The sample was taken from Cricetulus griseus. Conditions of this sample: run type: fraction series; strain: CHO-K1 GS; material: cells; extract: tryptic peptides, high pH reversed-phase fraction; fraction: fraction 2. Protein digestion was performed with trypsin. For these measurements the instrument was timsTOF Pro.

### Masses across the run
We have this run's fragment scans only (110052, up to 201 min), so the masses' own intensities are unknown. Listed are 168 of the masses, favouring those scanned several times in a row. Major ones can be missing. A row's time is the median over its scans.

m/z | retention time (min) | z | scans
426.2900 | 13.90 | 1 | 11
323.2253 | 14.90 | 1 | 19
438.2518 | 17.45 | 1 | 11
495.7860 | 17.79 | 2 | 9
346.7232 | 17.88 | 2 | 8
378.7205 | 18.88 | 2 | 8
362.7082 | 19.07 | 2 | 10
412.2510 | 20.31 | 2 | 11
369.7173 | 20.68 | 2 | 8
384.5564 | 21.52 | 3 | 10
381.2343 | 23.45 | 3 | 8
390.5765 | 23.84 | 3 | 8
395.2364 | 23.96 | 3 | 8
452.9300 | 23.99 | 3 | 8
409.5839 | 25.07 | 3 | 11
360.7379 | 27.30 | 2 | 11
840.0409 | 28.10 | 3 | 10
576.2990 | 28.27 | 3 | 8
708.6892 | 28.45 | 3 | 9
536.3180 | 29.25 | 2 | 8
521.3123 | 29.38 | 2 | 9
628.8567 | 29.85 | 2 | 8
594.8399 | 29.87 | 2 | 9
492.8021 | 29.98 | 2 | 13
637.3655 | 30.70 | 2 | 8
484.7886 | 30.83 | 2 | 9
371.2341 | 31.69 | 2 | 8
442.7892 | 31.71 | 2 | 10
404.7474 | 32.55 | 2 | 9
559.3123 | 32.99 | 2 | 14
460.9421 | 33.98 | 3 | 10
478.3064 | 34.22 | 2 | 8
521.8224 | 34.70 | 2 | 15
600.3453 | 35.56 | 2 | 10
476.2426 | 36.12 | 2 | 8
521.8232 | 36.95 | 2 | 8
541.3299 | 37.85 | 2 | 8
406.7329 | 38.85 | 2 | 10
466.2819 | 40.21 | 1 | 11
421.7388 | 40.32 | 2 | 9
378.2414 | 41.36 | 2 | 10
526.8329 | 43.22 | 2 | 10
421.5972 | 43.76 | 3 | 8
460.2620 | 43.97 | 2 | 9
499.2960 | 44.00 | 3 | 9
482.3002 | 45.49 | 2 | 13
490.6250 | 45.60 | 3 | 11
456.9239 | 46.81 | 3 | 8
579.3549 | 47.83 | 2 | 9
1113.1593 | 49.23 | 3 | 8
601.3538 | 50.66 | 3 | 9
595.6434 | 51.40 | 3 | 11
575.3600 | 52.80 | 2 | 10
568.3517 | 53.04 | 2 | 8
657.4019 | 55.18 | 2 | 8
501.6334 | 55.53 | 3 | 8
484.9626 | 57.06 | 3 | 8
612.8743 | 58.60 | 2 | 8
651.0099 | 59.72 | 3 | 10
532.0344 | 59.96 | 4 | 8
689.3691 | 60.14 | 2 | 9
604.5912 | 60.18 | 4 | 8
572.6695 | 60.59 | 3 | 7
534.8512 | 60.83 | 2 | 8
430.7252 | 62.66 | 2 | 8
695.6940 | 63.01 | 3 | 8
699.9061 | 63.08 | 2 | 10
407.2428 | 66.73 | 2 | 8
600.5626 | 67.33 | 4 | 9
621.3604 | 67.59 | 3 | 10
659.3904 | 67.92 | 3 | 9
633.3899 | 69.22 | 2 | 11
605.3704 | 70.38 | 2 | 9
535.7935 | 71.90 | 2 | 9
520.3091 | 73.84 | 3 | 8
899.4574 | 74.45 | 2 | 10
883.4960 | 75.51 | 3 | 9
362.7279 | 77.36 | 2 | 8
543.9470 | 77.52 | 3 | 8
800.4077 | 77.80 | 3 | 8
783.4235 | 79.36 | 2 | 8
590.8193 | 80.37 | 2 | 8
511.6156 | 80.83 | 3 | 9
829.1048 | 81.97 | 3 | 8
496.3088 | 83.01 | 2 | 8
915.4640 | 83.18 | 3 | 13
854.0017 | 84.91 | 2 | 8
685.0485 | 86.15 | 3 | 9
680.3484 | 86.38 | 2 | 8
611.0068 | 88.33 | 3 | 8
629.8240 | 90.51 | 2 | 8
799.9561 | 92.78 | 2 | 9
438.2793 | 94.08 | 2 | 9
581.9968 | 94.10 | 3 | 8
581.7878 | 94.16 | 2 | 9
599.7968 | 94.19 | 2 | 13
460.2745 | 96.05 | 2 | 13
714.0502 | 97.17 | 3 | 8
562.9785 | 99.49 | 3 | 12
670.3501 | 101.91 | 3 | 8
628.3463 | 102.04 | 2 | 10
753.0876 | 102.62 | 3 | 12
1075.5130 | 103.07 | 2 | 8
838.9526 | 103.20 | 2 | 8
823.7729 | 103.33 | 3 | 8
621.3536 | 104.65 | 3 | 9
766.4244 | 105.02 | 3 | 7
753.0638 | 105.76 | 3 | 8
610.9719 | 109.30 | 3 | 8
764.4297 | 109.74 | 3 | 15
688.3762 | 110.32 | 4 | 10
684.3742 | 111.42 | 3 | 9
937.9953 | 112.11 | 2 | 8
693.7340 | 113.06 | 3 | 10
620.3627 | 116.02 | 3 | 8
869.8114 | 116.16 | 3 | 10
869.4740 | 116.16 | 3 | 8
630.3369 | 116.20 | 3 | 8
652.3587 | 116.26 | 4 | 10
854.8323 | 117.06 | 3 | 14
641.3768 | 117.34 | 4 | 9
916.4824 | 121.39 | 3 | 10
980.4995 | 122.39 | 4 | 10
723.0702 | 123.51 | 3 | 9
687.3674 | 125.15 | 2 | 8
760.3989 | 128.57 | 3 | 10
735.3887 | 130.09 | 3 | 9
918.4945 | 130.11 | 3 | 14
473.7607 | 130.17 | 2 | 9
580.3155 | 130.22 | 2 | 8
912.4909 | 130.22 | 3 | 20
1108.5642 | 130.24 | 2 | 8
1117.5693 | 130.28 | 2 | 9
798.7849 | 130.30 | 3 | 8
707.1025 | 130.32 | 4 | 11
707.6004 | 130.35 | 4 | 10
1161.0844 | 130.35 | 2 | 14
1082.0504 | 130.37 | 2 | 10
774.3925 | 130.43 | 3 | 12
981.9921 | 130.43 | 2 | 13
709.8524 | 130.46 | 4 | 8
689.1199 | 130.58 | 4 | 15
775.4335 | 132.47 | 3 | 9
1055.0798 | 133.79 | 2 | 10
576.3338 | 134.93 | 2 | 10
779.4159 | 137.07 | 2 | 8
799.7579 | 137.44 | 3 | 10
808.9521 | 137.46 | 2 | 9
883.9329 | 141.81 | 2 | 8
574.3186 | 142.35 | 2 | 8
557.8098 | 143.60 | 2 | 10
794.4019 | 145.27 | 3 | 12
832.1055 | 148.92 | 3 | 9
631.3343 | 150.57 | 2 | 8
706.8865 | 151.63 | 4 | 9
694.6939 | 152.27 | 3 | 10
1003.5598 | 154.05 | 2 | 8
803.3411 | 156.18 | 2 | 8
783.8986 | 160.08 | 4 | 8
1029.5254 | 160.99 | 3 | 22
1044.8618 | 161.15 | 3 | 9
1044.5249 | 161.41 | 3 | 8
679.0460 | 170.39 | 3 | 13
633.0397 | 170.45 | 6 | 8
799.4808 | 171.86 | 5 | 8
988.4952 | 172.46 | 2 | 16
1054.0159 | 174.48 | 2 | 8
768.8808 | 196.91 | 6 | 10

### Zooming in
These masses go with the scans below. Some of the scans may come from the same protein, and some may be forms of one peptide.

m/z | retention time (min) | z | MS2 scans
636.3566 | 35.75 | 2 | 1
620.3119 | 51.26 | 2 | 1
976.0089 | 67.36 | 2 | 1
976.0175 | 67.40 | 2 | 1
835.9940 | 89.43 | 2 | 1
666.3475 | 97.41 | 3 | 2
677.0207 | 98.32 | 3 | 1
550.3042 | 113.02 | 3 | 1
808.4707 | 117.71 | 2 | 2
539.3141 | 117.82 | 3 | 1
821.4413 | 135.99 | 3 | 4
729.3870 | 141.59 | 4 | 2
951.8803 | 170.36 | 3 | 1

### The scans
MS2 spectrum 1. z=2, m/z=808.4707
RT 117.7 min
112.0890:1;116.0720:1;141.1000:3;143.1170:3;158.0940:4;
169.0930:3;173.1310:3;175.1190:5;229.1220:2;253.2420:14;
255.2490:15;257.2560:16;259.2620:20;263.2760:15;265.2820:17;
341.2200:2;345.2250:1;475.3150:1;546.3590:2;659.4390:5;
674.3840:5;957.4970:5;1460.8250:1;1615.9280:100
Proposed peptide: (+304.21)-GIALPADTVEGLR 90%
Source protein: Adenosine deaminase (Ada, G3HLR7)
Fragment assignments: 158.0940 is y1-NH3, 175.1190 is y1, 345.2250 is y3, 475.3150 is b2, 546.3590 is b3, 659.4390 is b4, 674.3840 is y6, 957.4970 is y9, 1615.9280 is prec

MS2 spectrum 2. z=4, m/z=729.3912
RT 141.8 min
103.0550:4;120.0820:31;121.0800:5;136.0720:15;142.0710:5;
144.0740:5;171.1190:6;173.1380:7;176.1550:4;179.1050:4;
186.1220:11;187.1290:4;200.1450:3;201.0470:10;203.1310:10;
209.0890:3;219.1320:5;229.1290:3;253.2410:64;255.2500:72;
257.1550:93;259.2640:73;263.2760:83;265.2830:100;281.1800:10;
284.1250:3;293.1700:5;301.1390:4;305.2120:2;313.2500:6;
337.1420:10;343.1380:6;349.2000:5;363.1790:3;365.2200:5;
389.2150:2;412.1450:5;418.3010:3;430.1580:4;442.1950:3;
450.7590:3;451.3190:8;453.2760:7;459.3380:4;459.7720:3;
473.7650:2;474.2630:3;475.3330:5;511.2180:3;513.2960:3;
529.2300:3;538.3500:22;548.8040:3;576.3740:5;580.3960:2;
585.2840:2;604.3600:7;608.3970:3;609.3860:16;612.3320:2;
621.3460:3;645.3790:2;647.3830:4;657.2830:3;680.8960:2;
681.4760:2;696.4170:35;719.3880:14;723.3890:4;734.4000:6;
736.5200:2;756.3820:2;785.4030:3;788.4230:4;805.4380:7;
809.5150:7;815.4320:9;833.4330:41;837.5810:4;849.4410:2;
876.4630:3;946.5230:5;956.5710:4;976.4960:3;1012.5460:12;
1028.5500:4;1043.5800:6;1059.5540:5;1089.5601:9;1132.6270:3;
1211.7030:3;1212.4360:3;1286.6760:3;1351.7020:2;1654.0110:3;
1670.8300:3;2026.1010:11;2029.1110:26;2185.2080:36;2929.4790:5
Proposed peptide: (+304.21)-SPAHQGLPSPPGTPRSPSYTGSK(+304.21) 25%
Source protein: Palmitoyltransferase (Zdhhc8, A0A9J7GX65), if the peptide is right
Fragment assignments: 305.2120 is whole tag, 349.2000 is b4(2+), 451.3190 is y1, 473.7650 is y6(2+), 538.3500 is y2, 696.4170 is y4, 734.4000 is y11-NH3(2+), 946.5230 is y6, 1028.5500 is b18(2+), 1043.5800 is y7

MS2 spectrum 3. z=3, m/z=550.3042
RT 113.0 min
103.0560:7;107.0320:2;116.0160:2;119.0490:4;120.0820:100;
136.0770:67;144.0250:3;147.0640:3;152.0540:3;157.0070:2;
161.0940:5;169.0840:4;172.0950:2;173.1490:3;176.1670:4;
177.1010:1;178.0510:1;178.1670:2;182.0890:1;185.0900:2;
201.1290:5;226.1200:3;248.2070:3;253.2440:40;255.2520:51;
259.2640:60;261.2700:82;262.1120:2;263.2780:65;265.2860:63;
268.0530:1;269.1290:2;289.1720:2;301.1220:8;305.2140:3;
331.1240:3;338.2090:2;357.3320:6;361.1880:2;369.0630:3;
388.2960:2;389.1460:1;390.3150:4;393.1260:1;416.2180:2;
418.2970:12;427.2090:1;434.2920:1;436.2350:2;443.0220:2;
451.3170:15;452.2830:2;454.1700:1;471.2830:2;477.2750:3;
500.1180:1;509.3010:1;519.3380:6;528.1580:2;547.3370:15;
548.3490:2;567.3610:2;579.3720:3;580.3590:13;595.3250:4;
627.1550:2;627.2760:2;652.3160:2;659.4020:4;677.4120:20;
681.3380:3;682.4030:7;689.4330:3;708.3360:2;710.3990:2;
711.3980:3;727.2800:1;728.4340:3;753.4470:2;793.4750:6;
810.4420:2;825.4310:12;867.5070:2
Proposed peptide: (+304.21)-LEYDFPEK(+304.21) 99%
Source protein: 3-phosphoinositide-dependent protein kinase 1 (Pdpk1, A0A8C2LC32)
Fragment assignments: 120.0820 is imm. F, 136.0770 is imm. Y, 305.2140 is whole tag, 418.2970 is b1, 434.2920 is y1-NH3, 451.3170 is y1, 519.3380 is a2, 547.3370 is b2, 580.3590 is y2, 659.4020 is y3-H2O, 677.4120 is y3, 682.4030 is a3, 710.3990 is b3, 825.4310 is b4

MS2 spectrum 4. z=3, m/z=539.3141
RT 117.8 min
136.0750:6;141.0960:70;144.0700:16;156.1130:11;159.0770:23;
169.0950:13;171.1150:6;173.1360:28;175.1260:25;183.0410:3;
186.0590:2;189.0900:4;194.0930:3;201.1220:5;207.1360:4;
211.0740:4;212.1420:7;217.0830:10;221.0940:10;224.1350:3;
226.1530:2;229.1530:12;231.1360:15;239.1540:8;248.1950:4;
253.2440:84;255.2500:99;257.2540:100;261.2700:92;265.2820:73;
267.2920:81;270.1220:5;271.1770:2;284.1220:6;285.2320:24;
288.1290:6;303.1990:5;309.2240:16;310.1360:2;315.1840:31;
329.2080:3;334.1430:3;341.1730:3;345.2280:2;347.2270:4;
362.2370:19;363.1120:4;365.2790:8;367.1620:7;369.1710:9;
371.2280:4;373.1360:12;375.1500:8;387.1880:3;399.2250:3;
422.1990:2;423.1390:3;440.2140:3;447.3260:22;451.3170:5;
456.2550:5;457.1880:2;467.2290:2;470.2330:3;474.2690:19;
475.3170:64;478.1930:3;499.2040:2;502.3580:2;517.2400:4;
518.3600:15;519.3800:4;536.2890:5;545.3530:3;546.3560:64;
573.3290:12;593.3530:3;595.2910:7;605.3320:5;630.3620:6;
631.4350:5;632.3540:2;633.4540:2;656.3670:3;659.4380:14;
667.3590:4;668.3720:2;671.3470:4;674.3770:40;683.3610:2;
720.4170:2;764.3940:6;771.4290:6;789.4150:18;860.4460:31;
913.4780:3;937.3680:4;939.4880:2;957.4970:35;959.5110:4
The same neutral mass as scan 1, at another charge and at about the same time. Shared peaks include that scan's b2, b3, b4, y3, y6 and y9.
Proposed peptide: (+304.21)-GIALPADTVEGLR 99%
Source protein: Adenosine deaminase (Ada, G3HLR7)
Fragment assignments: 271.1770 is y2-NH3, 284.1220 is int PAD, 345.2280 is y3, 362.2370 is b1, 387.1880 is int ADTV, 399.2250 is int VEGL, 447.3260 is a2, 456.2550 is y4-H2O, 474.2690 is y4, 475.3170 is b2, 518.3600 is a3, 546.3560 is b3, 573.3290 is y5, 656.3670 is y6-H2O, 659.4380 is b4, 674.3770 is y6, 789.4150 is y7, 860.4460 is y8, 939.4880 is y9-H2O, 957.4970 is y9

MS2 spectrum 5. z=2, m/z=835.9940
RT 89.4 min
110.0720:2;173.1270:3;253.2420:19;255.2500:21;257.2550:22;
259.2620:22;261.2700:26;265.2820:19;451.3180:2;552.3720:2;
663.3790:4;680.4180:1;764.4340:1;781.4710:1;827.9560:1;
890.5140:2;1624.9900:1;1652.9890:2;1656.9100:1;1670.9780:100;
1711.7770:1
Proposed peptide: (+304.21)-TEELITQTK(+304.21) 90%
Source protein: Neurolysin, mitochondrial (Nln, G3H4M6)
Fragment assignments: 451.3180 is y1, 552.3720 is y2, 680.4180 is y3, 764.4340 is y4-NH3, 781.4710 is y4, 890.5140 is b5, 1670.9780 is prec

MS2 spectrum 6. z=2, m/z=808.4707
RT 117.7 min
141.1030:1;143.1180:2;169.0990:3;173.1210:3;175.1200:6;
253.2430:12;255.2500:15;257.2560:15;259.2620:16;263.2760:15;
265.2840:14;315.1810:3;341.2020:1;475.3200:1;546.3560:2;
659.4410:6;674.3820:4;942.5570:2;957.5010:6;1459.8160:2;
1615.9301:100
The same precursor as scan 1 and at about the same time. Shared peaks include scan 1's b2, b3, b4, y1, y6 and y9.
Proposed peptide: (+304.21)-GIALPADTVEGLR 90%
Source protein: Adenosine deaminase (Ada, G3HLR7)
Fragment assignments: 175.1200 is y1, 475.3200 is b2, 546.3560 is b3, 659.4410 is b4, 674.3820 is y6, 942.5570 is b7, 957.5010 is y9, 1615.9301 is prec

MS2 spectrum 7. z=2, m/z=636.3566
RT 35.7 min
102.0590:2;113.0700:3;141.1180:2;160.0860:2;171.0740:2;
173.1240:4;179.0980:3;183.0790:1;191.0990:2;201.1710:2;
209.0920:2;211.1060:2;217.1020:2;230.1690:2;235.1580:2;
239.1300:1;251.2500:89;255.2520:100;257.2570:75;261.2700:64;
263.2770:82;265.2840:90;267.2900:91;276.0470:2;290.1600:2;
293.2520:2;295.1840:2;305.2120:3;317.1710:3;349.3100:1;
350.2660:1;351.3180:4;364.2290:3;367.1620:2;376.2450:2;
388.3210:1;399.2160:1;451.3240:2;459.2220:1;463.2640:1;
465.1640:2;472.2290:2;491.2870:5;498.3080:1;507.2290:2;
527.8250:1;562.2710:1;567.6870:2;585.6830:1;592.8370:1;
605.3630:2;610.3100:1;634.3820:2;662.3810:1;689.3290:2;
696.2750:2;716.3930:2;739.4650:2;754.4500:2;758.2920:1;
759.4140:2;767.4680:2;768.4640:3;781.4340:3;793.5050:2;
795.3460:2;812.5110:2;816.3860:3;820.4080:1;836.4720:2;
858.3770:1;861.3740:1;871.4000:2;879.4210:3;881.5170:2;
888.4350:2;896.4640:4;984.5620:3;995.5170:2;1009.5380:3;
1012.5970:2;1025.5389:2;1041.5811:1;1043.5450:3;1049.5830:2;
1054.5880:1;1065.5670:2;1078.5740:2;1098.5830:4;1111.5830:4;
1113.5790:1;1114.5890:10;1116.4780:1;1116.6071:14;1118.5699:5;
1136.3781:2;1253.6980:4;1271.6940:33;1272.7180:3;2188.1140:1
Proposed peptide: (+304.21)-ADSDGAK(+304.21) 80%
Source protein: Hepatoma-derived growth factor-related protein 2 (Hdgfl2, A0A9J7K943), if the peptide is right
Fragment assignments: 305.2120 is whole tag, 376.2450 is b1, 451.3240 is y1, 491.2870 is b2, 781.4340 is y5, 879.4210 is y6-NH3, 896.4640 is y6

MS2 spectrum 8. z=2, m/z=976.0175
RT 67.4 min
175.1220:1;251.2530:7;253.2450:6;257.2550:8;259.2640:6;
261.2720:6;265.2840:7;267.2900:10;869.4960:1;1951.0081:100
Proposed peptide: (+304.21)-SQTESSSAPGIPSGVSR 60%
Source protein: 3-phosphoinositide-dependent protein kinase 1 (Pdpk1, A0A8C2LC32), if the peptide is right
Fragment assignments: 175.1220 is y1, 869.4960 is y9, 1951.0081 is prec

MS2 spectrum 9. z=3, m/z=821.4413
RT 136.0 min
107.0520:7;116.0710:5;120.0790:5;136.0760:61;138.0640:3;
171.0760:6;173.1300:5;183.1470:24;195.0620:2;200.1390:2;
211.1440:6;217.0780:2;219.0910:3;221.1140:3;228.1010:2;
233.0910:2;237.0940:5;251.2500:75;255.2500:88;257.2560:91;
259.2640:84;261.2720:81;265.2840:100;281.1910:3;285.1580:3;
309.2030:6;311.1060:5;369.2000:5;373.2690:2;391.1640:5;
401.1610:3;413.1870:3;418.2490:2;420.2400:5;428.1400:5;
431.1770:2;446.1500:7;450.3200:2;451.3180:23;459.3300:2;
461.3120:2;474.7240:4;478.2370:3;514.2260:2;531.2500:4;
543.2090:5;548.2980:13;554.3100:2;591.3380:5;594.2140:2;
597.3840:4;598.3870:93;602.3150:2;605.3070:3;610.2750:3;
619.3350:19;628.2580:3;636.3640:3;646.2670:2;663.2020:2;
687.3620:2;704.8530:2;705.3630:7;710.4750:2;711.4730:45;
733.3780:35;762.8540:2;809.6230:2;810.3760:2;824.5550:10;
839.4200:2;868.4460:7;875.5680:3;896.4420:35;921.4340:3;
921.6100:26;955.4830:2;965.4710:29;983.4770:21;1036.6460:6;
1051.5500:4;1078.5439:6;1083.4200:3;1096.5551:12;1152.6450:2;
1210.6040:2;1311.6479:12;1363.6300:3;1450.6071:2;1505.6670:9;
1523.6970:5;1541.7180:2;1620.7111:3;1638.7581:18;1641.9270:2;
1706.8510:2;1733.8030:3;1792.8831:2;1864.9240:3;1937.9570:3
Proposed peptide: (+304.21)-DQANYSLNTDDPLIFK(+304.21) 99%
Source protein: Adenosine deaminase (Ada, G3HLR7)
Fragment assignments: 120.0790 is imm. F, 136.0760 is imm. Y, 420.2400 is b1, 446.1500 is int NTDD, 451.3180 is y1, 461.3120 is y5(2+), 548.2980 is b2, 591.3380 is a3, 598.3870 is y2, 602.3150 is b3-NH3, 619.3350 is b3, 711.4730 is y3, 733.3780 is b4, 824.5550 is y4, 868.4460 is a5, 896.4420 is b5, 921.6100 is y5, 955.4830 is a6, 965.4710 is b6-H2O, 983.4770 is b6, 1036.6460 is y6, 1078.5439 is b7-H2O, 1096.5551 is b7, 1210.6040 is b8, 1311.6479 is b9, 1523.6970 is b11-H2O, 1541.7180 is b11, 1638.7581 is b12, 1733.8030 is b13-H2O, 1864.9240 is b14

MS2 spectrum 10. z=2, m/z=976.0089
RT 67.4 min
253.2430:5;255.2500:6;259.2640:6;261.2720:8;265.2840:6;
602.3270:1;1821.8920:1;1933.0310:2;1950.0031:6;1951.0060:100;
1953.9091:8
Proposed peptide: (+304.21)-SQTESSSAPGIPSGVSR 60%
Source protein: 3-phosphoinositide-dependent protein kinase 1 (Pdpk1, A0A8C2LC32), if the peptide is right
Fragment assignments: 602.3270 is y6, 1951.0060 is prec

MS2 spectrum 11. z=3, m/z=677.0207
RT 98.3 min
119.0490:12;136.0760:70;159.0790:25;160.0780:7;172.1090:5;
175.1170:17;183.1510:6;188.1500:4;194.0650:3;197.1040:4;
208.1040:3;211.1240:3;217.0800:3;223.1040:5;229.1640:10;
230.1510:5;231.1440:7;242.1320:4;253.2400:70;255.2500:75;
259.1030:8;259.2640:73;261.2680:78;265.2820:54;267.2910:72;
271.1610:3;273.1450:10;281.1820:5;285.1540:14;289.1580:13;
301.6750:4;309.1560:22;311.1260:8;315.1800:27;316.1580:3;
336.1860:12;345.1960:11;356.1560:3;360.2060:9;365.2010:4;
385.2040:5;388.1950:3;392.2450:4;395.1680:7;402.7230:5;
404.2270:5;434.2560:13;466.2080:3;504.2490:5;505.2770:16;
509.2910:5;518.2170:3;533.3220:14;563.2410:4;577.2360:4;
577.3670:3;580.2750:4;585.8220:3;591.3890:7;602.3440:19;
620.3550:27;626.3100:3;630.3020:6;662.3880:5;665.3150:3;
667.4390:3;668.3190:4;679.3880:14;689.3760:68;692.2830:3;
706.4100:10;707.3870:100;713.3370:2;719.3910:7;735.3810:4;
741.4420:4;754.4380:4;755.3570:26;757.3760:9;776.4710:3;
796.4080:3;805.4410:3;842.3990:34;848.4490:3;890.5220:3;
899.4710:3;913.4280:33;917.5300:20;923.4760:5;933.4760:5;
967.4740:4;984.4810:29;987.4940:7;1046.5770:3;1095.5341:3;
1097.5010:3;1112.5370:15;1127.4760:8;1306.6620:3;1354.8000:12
Proposed peptide: (+304.21)-EVSSPLQAASSYTATGR 99%
Source protein: Neurolysin, mitochondrial (Nln, G3H4M6)
Fragment assignments: 136.0760 is imm. Y, 175.1170 is y1, 315.1800 is y3-H2O, 316.1580 is y3-NH3, 385.2040 is int SSPL, 404.2270 is y4, 434.2560 is b1, 505.2770 is y5, 533.3220 is b2, 602.3440 is b3-H2O, 620.3550 is b3, 679.3880 is a4, 689.3760 is b4-H2O, 707.3870 is b4, 755.3570 is y7, 842.3990 is y8, 913.4280 is y9, 917.5300 is b6, 984.4810 is y10, 1112.5370 is y11

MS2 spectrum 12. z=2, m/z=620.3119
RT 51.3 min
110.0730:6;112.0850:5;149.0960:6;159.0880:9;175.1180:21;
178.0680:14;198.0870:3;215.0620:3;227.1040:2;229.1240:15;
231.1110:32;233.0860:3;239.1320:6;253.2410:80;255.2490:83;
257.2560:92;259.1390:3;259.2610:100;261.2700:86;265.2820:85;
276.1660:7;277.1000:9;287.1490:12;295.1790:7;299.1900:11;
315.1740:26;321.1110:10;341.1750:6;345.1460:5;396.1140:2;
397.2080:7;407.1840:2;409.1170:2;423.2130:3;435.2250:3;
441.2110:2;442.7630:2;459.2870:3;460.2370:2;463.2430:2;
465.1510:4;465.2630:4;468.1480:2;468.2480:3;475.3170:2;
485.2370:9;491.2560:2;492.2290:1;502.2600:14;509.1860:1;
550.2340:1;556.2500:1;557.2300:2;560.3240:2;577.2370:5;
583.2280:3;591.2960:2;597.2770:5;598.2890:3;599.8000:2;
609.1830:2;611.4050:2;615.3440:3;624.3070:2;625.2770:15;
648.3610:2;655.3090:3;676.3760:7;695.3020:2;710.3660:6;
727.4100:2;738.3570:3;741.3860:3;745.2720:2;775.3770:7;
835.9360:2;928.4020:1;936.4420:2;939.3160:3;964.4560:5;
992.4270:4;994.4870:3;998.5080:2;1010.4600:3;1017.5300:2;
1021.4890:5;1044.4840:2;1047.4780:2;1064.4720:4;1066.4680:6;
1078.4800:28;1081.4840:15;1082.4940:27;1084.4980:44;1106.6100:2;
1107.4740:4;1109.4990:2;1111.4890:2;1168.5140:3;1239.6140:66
Proposed peptide: (+304.21)-C(+57.02)C(+57.02)IPETR 90%
Source protein: Neurolysin, mitochondrial (Nln, G3H4M6)
Fragment assignments: 112.0850 is imm. R-NH3, 175.1180 is y1, 259.1390 is y2-NH3, 276.1660 is y2, 485.2370 is y4-NH3, 502.2600 is y4, 597.2770 is a2, 615.3440 is y5, 625.2770 is b2, 710.3660 is a3, 738.3570 is b3, 775.3770 is y6, 964.4560 is b5, 1047.4780 is b6-H2O, 1239.6140 is prec

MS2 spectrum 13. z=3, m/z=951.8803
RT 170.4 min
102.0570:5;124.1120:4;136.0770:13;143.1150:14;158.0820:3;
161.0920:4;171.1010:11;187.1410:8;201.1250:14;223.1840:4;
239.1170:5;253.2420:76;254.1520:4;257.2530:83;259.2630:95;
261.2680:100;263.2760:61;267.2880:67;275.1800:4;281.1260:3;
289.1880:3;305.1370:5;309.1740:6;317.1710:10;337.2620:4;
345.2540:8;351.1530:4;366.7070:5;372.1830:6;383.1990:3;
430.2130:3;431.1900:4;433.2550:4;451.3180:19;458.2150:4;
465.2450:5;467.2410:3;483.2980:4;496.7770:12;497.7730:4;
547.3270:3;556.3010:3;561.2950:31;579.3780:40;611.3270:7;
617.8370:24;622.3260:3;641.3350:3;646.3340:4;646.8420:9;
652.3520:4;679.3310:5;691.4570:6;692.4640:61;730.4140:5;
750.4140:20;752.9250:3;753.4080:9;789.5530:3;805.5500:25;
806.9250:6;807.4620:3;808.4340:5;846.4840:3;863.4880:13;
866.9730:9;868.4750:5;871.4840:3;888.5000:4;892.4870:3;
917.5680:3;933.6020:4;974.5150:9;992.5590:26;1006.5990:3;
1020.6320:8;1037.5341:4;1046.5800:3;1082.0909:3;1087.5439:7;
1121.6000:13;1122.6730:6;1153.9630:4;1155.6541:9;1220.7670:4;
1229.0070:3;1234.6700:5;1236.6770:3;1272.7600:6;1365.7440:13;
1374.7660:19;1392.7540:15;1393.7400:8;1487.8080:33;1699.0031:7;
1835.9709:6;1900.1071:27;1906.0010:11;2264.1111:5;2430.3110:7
Proposed peptide: (+304.21)-C(+57.02)LTALEELGTLQVTSQILQK(+304.21) 99%
Source protein: Hepatoma-derived growth factor-related protein 2 (Hdgfl2, A0A9J7K943)
Fragment assignments: 451.3180 is y1, 465.2450 is b1, 579.3780 is y2, 692.4640 is y3, 750.4140 is b4, 805.5500 is y4, 863.4880 is b5, 933.6020 is y5, 974.5150 is b6-H2O, 992.5590 is b6, 1020.6320 is y6, 1121.6000 is b7, 1220.7670 is y8, 1234.6700 is b8, 1392.7540 is b10, 1487.8080 is b11-H2O

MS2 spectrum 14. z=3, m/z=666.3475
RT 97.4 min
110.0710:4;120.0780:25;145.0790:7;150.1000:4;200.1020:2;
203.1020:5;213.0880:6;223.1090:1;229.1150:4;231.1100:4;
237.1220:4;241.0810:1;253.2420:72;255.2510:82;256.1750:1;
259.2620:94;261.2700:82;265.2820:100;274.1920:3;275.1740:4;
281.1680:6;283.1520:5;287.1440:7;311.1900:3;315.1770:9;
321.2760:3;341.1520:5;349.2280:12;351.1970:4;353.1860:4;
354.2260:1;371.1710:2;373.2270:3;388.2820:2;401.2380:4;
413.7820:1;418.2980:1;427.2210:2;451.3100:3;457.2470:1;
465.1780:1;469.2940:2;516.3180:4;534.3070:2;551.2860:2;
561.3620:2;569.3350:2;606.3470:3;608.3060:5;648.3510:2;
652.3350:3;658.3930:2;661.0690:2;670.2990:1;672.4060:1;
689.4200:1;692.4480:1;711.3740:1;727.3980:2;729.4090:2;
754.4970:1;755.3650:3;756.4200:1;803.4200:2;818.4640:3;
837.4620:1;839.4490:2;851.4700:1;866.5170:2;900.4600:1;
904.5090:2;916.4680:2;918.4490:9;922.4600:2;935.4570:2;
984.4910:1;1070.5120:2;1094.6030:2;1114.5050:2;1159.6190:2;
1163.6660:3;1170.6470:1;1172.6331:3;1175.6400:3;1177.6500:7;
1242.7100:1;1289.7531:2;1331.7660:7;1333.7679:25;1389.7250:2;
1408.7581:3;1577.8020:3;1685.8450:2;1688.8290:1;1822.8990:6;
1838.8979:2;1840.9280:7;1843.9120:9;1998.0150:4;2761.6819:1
Proposed peptide: (+304.21)-DMGFTEEEFK(+304.21)R 90%
Source protein: Adenosine deaminase (Ada, G3HLR7)
Fragment assignments: 120.0780 is imm. F, 551.2860 is b2, 608.3060 is b3, 754.4970 is y3, 755.3650 is b4, 866.5170 is y4-NH3, 1114.5050 is b7, 1389.7250 is y8, 1577.8020 is y10, 1822.8990 is b10

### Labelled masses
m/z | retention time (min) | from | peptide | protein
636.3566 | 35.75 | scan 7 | (+304.21)-ADSDGAK(+304.21) (uncertain) | Hdgfl2, if the peptide is right
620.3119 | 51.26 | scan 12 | (+304.21)-C(+57.02)C(+57.02)IPETR | Nln
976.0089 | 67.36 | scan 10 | (+304.21)-SQTESSSAPGIPSGVSR (uncertain) | Pdpk1, if the peptide is right
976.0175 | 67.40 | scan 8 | (+304.21)-SQTESSSAPGIPSGVSR (uncertain) | Pdpk1, if the peptide is right
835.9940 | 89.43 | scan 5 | (+304.21)-TEELITQTK(+304.21) | Nln
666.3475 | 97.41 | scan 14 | (+304.21)-DMGFTEEEFK(+304.21)R | Ada
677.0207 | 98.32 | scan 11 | (+304.21)-EVSSPLQAASSYTATGR | Nln
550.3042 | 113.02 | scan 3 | (+304.21)-LEYDFPEK(+304.21) | Pdpk1
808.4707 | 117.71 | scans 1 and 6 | (+304.21)-GIALPADTVEGLR | Ada
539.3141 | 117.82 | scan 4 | (+304.21)-GIALPADTVEGLR | Ada
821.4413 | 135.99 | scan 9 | (+304.21)-DQANYSLNTDDPLIFK(+304.21) | Ada
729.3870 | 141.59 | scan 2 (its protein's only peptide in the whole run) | (+304.21)-SPAHQGLPSPPGTPRSPSYTGSK(+304.21) (only a guess) | Zdhhc8, if the peptide is right (rests on one peptide)
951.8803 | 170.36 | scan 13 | (+304.21)-C(+57.02)LTALEELGTLQVTSQILQK(+304.21) | Hdgfl2

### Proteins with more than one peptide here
- Scans 1, 4, 6, 9 and 14: 3 peptides of Adenosine deaminase (Ada, G3HLR7). These scans cover residues 35-47, 286-301 and 314-324 of its 363 residues.
- Scans 5, 11 and 12: 3 peptides of Neurolysin, mitochondrial (Nln, G3H4M6). These scans cover residues 29-45, 61-69 and 255-261 of its 704 residues.